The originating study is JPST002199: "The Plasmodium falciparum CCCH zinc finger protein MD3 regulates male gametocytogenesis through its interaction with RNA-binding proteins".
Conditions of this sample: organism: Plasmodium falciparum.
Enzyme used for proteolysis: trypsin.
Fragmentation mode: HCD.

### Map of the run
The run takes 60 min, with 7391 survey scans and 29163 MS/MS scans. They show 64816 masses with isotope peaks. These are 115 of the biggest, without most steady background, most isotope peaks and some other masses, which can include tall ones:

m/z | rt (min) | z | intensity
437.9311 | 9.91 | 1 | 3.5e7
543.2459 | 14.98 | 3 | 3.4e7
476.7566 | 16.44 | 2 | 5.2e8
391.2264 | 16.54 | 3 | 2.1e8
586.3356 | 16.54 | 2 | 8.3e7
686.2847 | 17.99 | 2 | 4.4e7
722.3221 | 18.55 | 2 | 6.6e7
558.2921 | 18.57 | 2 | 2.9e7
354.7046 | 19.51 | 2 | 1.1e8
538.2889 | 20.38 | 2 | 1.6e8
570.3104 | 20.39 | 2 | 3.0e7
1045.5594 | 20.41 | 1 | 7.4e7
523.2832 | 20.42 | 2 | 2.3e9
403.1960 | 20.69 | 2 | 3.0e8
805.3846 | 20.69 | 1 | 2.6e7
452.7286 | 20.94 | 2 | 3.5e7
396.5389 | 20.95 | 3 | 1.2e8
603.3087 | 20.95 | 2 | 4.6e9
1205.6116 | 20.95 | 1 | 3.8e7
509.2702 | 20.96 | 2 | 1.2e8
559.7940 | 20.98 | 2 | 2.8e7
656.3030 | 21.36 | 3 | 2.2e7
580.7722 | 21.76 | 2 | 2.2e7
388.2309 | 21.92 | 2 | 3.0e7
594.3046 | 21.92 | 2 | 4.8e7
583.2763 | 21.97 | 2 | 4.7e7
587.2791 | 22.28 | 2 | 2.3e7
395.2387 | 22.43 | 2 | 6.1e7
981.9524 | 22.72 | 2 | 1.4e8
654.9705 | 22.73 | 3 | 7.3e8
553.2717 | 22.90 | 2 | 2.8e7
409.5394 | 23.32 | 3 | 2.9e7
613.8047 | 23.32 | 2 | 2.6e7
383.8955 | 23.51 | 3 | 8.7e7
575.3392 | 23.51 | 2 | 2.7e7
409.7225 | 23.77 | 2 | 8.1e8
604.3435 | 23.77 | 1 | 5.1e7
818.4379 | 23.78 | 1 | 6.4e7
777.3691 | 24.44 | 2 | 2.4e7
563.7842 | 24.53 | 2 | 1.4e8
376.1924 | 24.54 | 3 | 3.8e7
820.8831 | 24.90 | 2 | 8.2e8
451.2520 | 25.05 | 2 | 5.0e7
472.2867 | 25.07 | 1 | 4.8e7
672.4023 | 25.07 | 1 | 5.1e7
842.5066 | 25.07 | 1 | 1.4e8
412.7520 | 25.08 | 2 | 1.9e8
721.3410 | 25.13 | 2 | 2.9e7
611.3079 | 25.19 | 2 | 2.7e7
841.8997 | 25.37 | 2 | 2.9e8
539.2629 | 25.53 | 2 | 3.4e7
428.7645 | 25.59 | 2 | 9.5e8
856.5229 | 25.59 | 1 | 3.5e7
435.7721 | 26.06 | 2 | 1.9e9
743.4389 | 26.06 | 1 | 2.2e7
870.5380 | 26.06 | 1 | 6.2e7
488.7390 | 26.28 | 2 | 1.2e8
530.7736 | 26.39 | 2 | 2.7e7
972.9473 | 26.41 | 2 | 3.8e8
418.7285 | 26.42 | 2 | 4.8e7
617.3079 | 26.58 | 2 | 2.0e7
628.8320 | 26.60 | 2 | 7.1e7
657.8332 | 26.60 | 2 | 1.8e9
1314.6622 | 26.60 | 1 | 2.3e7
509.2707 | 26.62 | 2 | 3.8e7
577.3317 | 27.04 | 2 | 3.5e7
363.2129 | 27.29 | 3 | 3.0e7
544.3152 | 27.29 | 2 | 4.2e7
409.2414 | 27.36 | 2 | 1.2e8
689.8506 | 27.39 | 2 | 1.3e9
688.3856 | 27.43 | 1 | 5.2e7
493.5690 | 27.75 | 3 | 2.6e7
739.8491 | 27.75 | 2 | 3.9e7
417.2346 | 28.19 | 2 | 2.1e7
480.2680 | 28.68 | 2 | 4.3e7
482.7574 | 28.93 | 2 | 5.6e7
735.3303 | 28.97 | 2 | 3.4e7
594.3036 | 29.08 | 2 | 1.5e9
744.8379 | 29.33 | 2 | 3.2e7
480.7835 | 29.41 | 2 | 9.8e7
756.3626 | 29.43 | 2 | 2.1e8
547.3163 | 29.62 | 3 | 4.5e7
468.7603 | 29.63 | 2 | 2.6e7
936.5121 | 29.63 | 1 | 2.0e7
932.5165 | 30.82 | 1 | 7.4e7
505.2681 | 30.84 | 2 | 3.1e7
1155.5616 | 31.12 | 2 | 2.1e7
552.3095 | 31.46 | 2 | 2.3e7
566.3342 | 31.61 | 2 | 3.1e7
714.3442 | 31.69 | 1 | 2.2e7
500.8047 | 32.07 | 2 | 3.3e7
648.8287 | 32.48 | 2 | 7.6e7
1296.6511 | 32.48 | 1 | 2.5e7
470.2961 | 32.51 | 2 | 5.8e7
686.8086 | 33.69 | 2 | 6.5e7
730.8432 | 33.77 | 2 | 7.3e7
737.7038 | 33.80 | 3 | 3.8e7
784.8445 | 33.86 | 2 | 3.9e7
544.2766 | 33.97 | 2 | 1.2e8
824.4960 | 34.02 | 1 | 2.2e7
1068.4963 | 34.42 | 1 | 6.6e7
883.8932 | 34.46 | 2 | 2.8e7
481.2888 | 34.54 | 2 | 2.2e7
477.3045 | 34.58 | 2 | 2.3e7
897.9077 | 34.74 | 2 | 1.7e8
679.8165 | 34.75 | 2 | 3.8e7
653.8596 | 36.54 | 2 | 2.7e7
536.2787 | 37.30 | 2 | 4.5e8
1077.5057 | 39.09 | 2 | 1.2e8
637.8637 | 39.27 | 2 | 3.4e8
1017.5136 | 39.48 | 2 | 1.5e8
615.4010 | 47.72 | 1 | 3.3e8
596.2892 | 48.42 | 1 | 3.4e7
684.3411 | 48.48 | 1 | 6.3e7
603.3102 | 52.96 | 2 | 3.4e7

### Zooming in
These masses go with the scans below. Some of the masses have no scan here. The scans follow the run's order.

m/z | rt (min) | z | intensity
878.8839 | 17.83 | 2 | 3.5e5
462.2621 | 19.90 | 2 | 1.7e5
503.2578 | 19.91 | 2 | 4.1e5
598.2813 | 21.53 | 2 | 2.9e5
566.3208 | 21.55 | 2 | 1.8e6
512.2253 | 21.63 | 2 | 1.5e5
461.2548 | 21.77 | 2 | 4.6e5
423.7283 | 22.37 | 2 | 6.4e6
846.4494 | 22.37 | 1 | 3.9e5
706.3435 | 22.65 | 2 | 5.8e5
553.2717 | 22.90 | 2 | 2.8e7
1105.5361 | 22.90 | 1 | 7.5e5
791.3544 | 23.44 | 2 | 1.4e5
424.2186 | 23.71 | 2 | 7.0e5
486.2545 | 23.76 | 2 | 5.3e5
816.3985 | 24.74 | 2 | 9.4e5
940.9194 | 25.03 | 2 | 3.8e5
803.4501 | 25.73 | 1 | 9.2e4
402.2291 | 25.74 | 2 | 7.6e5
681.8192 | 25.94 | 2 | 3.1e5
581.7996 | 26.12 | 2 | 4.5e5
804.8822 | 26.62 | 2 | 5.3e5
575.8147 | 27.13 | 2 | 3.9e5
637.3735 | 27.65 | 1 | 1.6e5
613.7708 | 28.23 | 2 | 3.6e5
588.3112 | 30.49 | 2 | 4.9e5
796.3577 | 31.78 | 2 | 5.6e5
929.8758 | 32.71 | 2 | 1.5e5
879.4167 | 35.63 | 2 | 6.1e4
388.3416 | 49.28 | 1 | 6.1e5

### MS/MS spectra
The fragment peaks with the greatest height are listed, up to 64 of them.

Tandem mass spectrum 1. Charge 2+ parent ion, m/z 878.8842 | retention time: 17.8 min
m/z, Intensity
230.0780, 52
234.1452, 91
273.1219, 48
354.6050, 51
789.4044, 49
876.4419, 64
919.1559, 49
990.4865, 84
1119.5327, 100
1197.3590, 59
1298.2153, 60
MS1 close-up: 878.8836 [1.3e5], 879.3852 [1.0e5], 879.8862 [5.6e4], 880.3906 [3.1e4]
Fragment annotation: 230.08 -> int ND, 234.15 -> y2+, 273.12 -> b3+, 789.40 -> y8+, 876.44 -> y9+, 990.49 -> y10+, 1119.53 -> y11+
Leading candidate: ASNDSYENSDVNGAVSK (confidence 90%)

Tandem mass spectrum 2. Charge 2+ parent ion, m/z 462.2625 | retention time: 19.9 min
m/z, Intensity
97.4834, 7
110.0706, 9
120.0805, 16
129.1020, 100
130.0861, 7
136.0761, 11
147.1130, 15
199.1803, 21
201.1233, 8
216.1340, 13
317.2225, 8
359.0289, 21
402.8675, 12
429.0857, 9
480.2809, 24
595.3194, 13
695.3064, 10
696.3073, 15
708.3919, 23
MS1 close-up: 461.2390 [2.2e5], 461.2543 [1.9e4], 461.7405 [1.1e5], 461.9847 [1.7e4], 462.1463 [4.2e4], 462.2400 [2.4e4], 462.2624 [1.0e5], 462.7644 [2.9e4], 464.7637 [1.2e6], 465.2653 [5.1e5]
Fragment annotation: 129.10 -> y1-H2O+, 130.09 -> y1-NH3+, 136.08 -> immonium Y, 147.11 -> y1+, 201.12 -> b2+, 480.28 -> y4+, 595.32 -> y5+
Leading candidate: LSKDGYLK (confidence 55%); alternatively SKIDYGLK (confidence 30%)
The fragments do not clearly separate these candidates.

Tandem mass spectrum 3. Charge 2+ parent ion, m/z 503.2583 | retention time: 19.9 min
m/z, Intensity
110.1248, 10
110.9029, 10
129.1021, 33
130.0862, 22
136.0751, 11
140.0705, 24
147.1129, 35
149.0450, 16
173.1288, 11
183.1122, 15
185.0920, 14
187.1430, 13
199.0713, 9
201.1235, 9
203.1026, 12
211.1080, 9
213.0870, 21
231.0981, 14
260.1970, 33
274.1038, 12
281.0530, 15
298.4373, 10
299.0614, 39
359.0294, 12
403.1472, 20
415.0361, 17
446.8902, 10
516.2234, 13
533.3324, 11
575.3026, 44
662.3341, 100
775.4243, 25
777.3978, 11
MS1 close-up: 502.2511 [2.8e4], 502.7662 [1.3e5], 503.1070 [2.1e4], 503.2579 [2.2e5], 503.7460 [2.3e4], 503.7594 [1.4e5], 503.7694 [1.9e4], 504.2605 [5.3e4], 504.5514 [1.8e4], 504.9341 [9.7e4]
Fragment annotation: 129.10 -> y1-H2O+, 130.09 -> y1-NH3+, 147.11 -> y1+, 173.13 -> int LS-CO, 183.11 -> int LS-H2O, 201.12 -> int LS, 203.10 -> a2+, 213.09 -> b2-H2O+, 231.10 -> b2+, 260.20 -> y2+, 274.10 -> int SGE, 403.15 -> int SGEE, 575.30 -> y5+, 662.33 -> y6+, 775.42 -> y7+
Leading candidate: ETLSGEEIK (confidence 99%)

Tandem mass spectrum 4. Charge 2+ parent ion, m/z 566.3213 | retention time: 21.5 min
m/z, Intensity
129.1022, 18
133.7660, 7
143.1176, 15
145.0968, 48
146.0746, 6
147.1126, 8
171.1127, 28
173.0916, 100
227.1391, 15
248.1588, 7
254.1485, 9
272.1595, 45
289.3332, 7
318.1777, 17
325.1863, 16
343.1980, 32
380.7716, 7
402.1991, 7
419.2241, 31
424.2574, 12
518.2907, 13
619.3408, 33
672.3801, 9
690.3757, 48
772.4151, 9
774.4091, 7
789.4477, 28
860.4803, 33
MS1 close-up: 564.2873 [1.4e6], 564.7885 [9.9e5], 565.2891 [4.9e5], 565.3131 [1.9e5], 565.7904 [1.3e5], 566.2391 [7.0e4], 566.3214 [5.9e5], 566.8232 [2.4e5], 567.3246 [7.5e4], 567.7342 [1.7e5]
Fragment annotation: 129.10 -> y1-H2O+, 143.12 -> int AV-CO, 145.10 -> a2+, 147.11 -> y1+, 171.11 -> int AV, 173.09 -> b2+, 254.15 -> b3-H2O+, 272.16 -> b3+, 318.18 -> y3+, 325.19 -> b4-H2O+, 343.20 -> b4+, 402.20 -> y4-NH3+, 419.22 -> y4+, 424.26 -> b5-H2O+, 518.29 -> y5+, 619.34 -> y6+, 690.38 -> y7+, 772.42 -> y8-NH3+, 789.45 -> y8+, 860.48 -> y9+
Leading candidate: TAVAVATVTNGK (confidence 99%)

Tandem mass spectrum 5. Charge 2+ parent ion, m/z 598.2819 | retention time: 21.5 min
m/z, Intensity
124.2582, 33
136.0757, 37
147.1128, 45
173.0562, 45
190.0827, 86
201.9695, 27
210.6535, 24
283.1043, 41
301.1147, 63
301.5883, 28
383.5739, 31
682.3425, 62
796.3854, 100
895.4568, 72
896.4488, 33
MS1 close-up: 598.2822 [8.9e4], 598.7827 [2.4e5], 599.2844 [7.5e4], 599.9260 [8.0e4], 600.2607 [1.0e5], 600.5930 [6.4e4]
Fragment annotation: 147.11 -> y1+, 173.06 -> b2+, 283.10 -> b3-H2O+, 301.11 -> b3+, 682.34 -> y6+, 796.39 -> y7+, 895.46 -> y8+
Leading candidate: DGQVNSDSFVK (confidence 98%)

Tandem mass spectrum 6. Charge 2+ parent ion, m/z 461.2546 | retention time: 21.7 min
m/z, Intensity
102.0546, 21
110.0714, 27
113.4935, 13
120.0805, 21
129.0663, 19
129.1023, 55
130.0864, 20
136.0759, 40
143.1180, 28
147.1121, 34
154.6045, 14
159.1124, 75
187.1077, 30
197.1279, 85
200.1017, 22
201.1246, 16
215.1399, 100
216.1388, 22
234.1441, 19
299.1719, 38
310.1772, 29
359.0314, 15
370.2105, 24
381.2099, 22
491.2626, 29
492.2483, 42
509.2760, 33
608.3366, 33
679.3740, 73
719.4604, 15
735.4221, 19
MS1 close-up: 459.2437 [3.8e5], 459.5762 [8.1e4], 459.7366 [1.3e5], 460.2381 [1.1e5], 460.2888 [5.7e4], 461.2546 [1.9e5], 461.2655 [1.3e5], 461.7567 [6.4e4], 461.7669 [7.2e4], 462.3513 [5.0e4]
Fragment annotation: -
Leading candidate: unidentified

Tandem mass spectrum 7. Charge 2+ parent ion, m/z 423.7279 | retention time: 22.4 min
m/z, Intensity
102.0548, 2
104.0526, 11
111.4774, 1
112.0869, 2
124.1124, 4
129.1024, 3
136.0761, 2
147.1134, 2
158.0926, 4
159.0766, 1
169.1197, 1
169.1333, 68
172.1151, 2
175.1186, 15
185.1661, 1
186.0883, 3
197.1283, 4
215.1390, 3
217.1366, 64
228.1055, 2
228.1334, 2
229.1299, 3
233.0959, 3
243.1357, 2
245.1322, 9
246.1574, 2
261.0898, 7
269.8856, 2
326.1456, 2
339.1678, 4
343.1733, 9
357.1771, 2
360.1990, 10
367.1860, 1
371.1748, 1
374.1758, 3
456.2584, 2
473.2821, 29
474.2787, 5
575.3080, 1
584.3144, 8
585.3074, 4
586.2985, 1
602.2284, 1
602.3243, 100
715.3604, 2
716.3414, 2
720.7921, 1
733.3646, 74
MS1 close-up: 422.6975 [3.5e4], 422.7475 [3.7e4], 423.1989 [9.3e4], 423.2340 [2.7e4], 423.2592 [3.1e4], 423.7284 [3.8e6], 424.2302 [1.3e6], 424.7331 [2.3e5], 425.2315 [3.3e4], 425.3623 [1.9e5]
Fragment annotation: 102.05 -> immonium E, 104.05 -> immonium M, 112.09 -> immonium R-NH3, 158.09 -> y1-NH3+, 175.12 -> y1+, 186.09 -> int NA, 215.14 -> int EI-CO, 217.14 -> a2+, 228.13 -> int IN, 229.13 -> y2-NH3+, 233.10 -> int ME-CO, 243.14 -> int EI, 245.13 -> b2+, 246.16 -> y2+, 261.09 -> int ME, 339.17 -> int EIN-H2O, 343.17 -> y3-NH3+, 357.18 -> int EIN, 360.20 -> y3+, 367.19 -> y6++, 374.18 -> b3+, 456.26 -> y4-NH3+, 473.28 -> y4+, 584.31 -> y5-H2O+, 602.32 -> y5+, 715.36 -> y6-H2O+, 716.34 -> y6-NH3+, 733.36 -> y6+
Leading candidate: IMEINAR (confidence 99%)

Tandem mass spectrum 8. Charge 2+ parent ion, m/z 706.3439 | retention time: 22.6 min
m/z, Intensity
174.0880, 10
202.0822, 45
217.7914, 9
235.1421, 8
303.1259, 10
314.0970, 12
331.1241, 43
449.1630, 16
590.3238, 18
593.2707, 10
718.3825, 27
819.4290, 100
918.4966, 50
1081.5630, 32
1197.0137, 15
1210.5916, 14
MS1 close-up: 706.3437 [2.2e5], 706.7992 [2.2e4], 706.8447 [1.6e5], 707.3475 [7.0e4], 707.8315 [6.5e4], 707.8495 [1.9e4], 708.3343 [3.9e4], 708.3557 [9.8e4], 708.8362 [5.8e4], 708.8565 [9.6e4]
Fragment annotation: 174.09 -> a2+, 202.08 -> b2+, 303.13 -> a3+, 314.10 -> b3-NH3+, 331.12 -> b3+, 590.32 -> y5+, 718.38 -> y6+, 819.43 -> y7+, 918.50 -> y8+, 1081.56 -> y9+
Leading candidate: SNEYVTQLNSTR (confidence 99%)

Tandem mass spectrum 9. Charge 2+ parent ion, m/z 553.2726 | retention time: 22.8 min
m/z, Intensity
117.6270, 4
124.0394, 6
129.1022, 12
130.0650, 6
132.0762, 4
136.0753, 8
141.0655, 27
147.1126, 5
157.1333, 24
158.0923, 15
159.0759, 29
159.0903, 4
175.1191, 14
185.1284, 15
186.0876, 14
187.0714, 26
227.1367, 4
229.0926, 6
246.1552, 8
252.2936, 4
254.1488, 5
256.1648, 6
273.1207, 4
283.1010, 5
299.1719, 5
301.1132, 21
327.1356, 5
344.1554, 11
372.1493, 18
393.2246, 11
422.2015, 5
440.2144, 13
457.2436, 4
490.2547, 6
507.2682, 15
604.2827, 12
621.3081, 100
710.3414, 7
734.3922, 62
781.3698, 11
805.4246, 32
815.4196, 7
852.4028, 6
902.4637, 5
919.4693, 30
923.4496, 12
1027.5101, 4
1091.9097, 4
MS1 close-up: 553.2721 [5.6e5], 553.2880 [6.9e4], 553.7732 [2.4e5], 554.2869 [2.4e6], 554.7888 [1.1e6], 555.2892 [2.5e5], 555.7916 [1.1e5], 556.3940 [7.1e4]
Fragment annotation: 157.13 -> int AI-CO, 158.09 -> y1-NH3+, 159.08 -> a2+, 175.12 -> y1+, 185.13 -> int AI, 186.09 -> int NA, 187.07 -> b2+, 229.09 -> int NN, 246.16 -> y2+, 273.12 -> a3+, 283.10 -> b3-H2O+, 299.17 -> int NAI, 301.11 -> b3+, 344.16 -> a4+, 372.15 -> b4+, 393.22 -> y3+, 507.27 -> y4+, 604.28 -> y5-NH3+, 621.31 -> y5+, 734.39 -> y6+, 805.42 -> y7+, 919.47 -> y8+
Leading candidate: GENAINNFAR (confidence 99%)

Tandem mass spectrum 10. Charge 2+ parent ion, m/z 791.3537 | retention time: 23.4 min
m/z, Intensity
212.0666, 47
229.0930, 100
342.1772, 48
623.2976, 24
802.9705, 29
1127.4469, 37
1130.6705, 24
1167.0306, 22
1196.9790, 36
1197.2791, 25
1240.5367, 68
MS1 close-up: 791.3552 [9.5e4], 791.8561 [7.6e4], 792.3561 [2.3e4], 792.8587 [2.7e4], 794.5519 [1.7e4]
Fragment annotation: 212.07 -> b2-NH3+, 229.09 -> b2+, 342.18 -> b3+, 1127.45 -> y9+, 1240.54 -> y10+
Leading candidate: NNILDNNEDYETK (confidence 90%)

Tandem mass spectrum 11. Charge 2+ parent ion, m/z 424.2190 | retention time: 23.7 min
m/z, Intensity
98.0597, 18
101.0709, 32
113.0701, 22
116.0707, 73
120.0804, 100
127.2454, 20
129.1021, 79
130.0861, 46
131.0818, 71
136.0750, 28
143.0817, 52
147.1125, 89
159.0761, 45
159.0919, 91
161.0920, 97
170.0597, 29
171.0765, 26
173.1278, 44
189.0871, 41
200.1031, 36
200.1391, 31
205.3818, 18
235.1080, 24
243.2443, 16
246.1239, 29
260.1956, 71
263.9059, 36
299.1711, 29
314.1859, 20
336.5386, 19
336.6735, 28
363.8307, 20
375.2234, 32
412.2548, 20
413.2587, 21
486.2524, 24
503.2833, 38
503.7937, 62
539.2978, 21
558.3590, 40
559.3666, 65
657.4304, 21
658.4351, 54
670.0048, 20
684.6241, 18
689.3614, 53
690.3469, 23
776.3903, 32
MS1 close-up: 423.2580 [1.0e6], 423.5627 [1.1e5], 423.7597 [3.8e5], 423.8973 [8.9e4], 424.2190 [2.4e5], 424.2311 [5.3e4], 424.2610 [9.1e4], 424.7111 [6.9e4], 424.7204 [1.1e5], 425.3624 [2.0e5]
Fragment annotation: 101.07 -> immonium Q, 129.10 -> y1-H2O+, 130.09 -> y1-NH3+, 131.08 -> a2+, 147.11 -> y1+, 159.08 -> b2+, 159.09 -> immonium W, 260.20 -> y2+, 336.67 -> y5-NH3++, 375.22 -> y3+, 486.25 -> y4-NH3+, 503.28 -> y4+, 689.36 -> y5+, 776.39 -> y6+
Leading candidate: ASWQDLK (confidence 99%)

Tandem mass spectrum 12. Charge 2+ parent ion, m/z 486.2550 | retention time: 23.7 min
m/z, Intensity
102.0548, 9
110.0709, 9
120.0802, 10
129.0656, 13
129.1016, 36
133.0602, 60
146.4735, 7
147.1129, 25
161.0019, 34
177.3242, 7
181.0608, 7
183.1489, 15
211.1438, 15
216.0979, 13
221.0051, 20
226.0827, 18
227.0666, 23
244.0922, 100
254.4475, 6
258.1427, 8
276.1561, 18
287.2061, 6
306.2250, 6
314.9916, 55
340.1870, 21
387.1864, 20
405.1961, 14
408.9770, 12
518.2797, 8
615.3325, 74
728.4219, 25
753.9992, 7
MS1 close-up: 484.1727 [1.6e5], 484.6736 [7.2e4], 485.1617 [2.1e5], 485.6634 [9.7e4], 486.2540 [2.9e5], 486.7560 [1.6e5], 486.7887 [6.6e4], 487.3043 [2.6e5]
Fragment annotation: 102.05 -> immonium E, 129.10 -> y1-H2O+, 147.11 -> y1+, 183.15 -> int LP-CO, 211.14 -> int LP, 216.10 -> a2+, 226.08 -> b2-H2O+, 227.07 -> b2-NH3+, 244.09 -> b2+, 258.14 -> y2-H2O+, 276.16 -> y2+, 340.19 -> int PLE, 387.19 -> y3-H2O+, 405.20 -> y3+, 518.28 -> y4+, 615.33 -> y5+, 728.42 -> y6+
Leading candidate: DQLPLEEK (confidence 99%)

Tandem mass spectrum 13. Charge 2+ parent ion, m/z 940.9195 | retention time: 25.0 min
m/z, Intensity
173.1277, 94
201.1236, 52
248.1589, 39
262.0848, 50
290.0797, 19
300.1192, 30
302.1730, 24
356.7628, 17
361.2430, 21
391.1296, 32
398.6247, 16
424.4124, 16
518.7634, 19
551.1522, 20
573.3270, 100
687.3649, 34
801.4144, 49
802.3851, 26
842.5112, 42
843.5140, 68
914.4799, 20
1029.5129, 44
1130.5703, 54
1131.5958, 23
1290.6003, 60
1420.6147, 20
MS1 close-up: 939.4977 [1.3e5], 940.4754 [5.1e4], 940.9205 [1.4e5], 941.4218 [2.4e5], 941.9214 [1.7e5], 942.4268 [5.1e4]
Fragment annotation: 173.13 -> a2+, 201.12 -> b2+, 248.16 -> y2+, 262.08 -> int TC(cam), 290.08 -> int C(cam)E, 302.17 -> b3+, 361.24 -> y3+, 391.13 -> int TC(cam)E, 573.33 -> y5+, 687.36 -> y6+, 801.41 -> y7+, 914.48 -> y8+, 1029.51 -> y9+, 1130.57 -> y10+, 1290.60 -> y11+
Leading candidate: SITC(cam)EC(cam)TDINNPDLTK (confidence 99%)

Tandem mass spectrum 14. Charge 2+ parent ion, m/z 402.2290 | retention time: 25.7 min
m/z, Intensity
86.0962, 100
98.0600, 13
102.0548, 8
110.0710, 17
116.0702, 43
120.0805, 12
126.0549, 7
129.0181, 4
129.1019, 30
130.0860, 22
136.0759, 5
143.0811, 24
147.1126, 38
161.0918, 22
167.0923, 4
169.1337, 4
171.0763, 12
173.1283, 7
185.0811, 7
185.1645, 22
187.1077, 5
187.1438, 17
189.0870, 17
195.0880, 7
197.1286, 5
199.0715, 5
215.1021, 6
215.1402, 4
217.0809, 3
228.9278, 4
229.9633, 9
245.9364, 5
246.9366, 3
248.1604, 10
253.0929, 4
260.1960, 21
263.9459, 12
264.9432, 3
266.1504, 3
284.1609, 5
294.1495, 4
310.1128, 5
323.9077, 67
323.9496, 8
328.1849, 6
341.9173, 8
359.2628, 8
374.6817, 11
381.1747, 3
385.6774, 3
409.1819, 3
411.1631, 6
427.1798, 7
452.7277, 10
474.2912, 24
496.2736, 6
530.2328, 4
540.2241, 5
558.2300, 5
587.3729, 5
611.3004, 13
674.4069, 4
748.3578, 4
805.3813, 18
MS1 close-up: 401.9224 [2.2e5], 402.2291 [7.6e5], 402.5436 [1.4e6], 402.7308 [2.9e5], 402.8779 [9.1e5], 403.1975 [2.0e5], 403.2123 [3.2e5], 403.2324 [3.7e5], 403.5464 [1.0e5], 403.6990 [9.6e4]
Fragment annotation: 86.10 -> immonium L/I, 102.05 -> a1+, 129.10 -> y1-H2O+, 130.09 -> y1-NH3+, 147.11 -> y1+, 189.09 -> a2+, 199.07 -> b2-H2O+, 217.08 -> b2+, 260.20 -> y2+, 328.18 -> int IDV, 359.26 -> y3+, 427.18 -> b4-H2O+, 474.29 -> y4+, 587.37 -> y5+, 674.41 -> y6+
Leading candidate: ESIDVLK (confidence 98%)
Probable co-eluting peptide: STLVGHDTFTK/3 at m/z 402.54, with 248.16 -> y2+, 496.27 -> y4+, 611.30 -> y5+, 748.36 -> y6+, 805.38 -> y7+

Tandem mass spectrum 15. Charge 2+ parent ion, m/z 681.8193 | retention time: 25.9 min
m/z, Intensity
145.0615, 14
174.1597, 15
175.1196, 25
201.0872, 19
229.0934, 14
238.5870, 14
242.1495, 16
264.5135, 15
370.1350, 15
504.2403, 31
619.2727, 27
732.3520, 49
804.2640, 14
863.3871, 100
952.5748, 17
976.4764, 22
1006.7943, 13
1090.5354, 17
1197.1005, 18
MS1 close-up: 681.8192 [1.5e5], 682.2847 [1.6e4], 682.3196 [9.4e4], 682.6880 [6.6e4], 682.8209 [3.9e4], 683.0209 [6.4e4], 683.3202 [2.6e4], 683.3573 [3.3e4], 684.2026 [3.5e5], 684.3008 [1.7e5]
Fragment annotation: 175.12 -> y1+, 201.09 -> int EA, 229.09 -> int NN, 370.14 -> b4-NH3+, 504.24 -> y4+, 619.27 -> y5+, 732.35 -> y6+, 863.39 -> y7+, 976.48 -> y8+, 1090.54 -> y9+
Leading candidate: ASNNLMLDEAER (confidence 99%)

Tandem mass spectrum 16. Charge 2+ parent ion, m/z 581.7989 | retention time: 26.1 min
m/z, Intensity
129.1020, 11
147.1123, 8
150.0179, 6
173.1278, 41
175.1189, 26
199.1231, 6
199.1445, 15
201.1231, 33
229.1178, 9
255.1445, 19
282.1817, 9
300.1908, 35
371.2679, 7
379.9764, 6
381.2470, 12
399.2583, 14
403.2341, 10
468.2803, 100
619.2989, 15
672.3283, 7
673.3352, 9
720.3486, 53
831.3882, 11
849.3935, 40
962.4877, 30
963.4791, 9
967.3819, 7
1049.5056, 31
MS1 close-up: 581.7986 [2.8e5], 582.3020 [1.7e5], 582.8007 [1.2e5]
Fragment annotation: 173.13 -> a2+, 175.12 -> y1+, 201.12 -> b2+, 229.12 -> int ID, 403.23 -> y3+, 619.30 -> y5+, 720.35 -> y6+, 831.39 -> y7-H2O+, 849.39 -> y7+, 962.49 -> y8+, 1049.51 -> y9+
Leading candidate: ISIETSEIDR (confidence 99%)

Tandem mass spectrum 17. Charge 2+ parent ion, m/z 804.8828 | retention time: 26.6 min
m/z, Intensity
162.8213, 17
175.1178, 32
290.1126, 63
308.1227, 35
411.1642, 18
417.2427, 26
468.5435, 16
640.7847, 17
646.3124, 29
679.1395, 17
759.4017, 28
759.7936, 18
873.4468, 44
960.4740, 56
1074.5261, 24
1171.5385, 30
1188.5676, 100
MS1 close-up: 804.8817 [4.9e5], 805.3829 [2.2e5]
Fragment annotation: 175.12 -> y1+, 290.11 -> b3-H2O+, 308.12 -> b3+, 417.24 -> y3+, 646.31 -> y5+, 759.40 -> y6+, 873.45 -> y7+, 960.47 -> y8+, 1074.53 -> y9+, 1171.54 -> y10-NH3+, 1188.57 -> y10+
Leading candidate: GSYINNSNINDELR (confidence 99%)

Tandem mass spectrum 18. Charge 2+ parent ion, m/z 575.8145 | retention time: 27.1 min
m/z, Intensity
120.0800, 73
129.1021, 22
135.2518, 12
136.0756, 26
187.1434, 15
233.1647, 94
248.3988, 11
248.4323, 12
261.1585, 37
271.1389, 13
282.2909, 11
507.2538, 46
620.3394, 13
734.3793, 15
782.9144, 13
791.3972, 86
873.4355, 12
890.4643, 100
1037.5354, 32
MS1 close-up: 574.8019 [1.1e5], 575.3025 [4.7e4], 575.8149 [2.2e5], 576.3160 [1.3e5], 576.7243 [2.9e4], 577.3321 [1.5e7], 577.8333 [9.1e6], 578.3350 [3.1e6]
Fragment annotation: 120.08 -> immonium F, 233.16 -> a2+, 261.16 -> b2+, 271.14 -> int VGN, 507.25 -> y5+, 620.34 -> y6+, 734.38 -> y7+, 791.40 -> y8+, 873.44 -> y9-NH3+, 890.46 -> y9+, 1037.54 -> y10+
Leading candidate: IFVGNISSSAR (confidence 99%)

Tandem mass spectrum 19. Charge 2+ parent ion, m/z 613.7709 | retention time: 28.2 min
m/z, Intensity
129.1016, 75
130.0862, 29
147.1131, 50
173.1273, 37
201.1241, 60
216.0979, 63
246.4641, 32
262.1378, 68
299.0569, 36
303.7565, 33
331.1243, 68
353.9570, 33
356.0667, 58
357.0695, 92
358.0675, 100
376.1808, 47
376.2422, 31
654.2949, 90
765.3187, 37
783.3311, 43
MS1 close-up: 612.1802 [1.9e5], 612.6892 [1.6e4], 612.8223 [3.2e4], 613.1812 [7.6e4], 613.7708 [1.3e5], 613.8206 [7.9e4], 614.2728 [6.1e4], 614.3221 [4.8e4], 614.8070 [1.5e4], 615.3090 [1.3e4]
Fragment annotation: 129.10 -> y1-H2O+, 130.09 -> y1-NH3+, 147.11 -> y1+, 216.10 -> b2+, 262.14 -> y2+, 331.12 -> b3+, 376.18 -> y3+, 654.29 -> y5+, 765.32 -> y6-H2O+, 783.33 -> y6+
Leading candidate: TNDLEMFNDK (confidence 99%)

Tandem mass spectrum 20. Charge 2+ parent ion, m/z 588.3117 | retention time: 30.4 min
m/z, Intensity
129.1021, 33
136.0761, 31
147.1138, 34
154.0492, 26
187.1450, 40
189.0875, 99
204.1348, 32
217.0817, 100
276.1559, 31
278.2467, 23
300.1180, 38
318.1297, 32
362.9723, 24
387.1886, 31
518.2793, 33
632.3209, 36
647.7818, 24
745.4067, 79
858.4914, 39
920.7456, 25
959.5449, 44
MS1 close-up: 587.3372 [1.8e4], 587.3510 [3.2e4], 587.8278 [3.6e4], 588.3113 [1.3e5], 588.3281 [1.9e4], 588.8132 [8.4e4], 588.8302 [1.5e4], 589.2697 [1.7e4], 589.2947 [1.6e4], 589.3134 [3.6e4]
Fragment annotation: 129.10 -> y1-H2O+, 147.11 -> y1+, 189.09 -> a2+, 217.08 -> b2+, 276.16 -> y2+, 300.12 -> b3-H2O+, 318.13 -> b3+, 387.19 -> y3-H2O+, 518.28 -> y4+, 632.32 -> y5+, 745.41 -> y6+, 858.49 -> y7+, 959.54 -> y8+
Leading candidate: SETLLNLEEK (confidence 99%)

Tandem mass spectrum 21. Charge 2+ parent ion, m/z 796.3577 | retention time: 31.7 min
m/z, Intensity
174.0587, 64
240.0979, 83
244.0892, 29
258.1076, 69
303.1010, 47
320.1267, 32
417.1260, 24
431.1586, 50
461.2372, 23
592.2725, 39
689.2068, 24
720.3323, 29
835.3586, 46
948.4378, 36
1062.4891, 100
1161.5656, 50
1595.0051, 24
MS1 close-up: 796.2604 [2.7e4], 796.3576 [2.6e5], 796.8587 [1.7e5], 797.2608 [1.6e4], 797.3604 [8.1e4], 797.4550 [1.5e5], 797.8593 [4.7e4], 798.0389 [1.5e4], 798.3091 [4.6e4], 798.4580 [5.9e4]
Fragment annotation: 174.06 -> b1+, 240.10 -> int EQ-H2O, 258.11 -> int EQ, 303.10 -> b2+, 431.16 -> b3+, 461.24 -> y4+, 592.27 -> y5+, 720.33 -> y6+, 835.36 -> y7+, 948.44 -> y8+, 1062.49 -> y9+, 1161.57 -> y10+
Leading candidate: (ac)-MEQVNIDQMNAEK (confidence 99%)

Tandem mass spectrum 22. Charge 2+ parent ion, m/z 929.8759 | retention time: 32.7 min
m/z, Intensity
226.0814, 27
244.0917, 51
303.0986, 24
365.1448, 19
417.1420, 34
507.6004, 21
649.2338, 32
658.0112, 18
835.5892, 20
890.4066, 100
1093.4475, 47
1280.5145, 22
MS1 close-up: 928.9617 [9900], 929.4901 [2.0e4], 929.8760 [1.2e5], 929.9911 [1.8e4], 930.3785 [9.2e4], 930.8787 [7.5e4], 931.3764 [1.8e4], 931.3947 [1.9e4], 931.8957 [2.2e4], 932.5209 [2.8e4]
Fragment annotation: 303.10 -> b2+, 365.14 -> int NYS, 417.14 -> b3+, 649.23 -> b5-H2O+, 1093.45 -> y8+
Leading candidate: (ac)-MENYSVYSC(cam)NYQMK (confidence 60%)

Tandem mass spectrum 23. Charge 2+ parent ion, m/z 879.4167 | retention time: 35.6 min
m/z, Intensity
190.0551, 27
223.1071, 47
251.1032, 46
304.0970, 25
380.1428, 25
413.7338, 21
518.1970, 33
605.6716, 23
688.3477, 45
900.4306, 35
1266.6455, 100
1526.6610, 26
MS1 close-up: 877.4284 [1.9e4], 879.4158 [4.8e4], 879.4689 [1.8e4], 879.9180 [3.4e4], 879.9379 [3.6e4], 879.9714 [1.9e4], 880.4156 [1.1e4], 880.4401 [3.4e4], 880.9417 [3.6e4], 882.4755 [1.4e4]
Fragment annotation: 190.06 -> b1+, 304.10 -> b2+, 518.20 -> b4+, 688.35 -> y6+, 900.43 -> y8+
Leading candidate: (ac)-M(ox)NVDLLNPDPVEESK (confidence 90%)

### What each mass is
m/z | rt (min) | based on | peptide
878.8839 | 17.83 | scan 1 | ASNDSYENSDVNGAVSK
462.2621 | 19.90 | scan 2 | LSKDGYLK (uncertain)
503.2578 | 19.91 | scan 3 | ETLSGEEIK
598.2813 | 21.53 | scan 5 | DGQVNSDSFVK
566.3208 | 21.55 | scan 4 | TAVAVATVTNGK
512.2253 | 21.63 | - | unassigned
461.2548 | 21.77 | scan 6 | unassigned
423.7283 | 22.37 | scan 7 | IMEINAR
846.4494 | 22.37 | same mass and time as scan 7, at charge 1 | IMEINAR
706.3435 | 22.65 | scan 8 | SNEYVTQLNSTR
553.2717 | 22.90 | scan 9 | GENAINNFAR
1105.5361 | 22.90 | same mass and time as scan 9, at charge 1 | GENAINNFAR
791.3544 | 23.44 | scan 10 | NNILDNNEDYETK
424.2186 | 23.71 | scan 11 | ASWQDLK
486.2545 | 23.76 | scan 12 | DQLPLEEK
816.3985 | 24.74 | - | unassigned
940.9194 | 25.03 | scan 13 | SITC(cam)EC(cam)TDINNPDLTK
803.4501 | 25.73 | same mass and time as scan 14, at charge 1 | ESIDVLK
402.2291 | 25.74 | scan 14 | ESIDVLK
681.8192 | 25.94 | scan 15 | ASNNLMLDEAER
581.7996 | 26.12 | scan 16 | ISIETSEIDR
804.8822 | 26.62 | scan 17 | GSYINNSNINDELR
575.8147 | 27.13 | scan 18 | IFVGNISSSAR
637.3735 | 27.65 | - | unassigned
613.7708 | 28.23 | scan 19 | TNDLEMFNDK
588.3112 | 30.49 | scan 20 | SETLLNLEEK
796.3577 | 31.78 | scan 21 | (ac)-MEQVNIDQMNAEK
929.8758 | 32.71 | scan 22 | (ac)-MENYSVYSC(cam)NYQMK (uncertain)
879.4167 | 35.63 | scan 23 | (ac)-M(ox)NVDLLNPDPVEESK
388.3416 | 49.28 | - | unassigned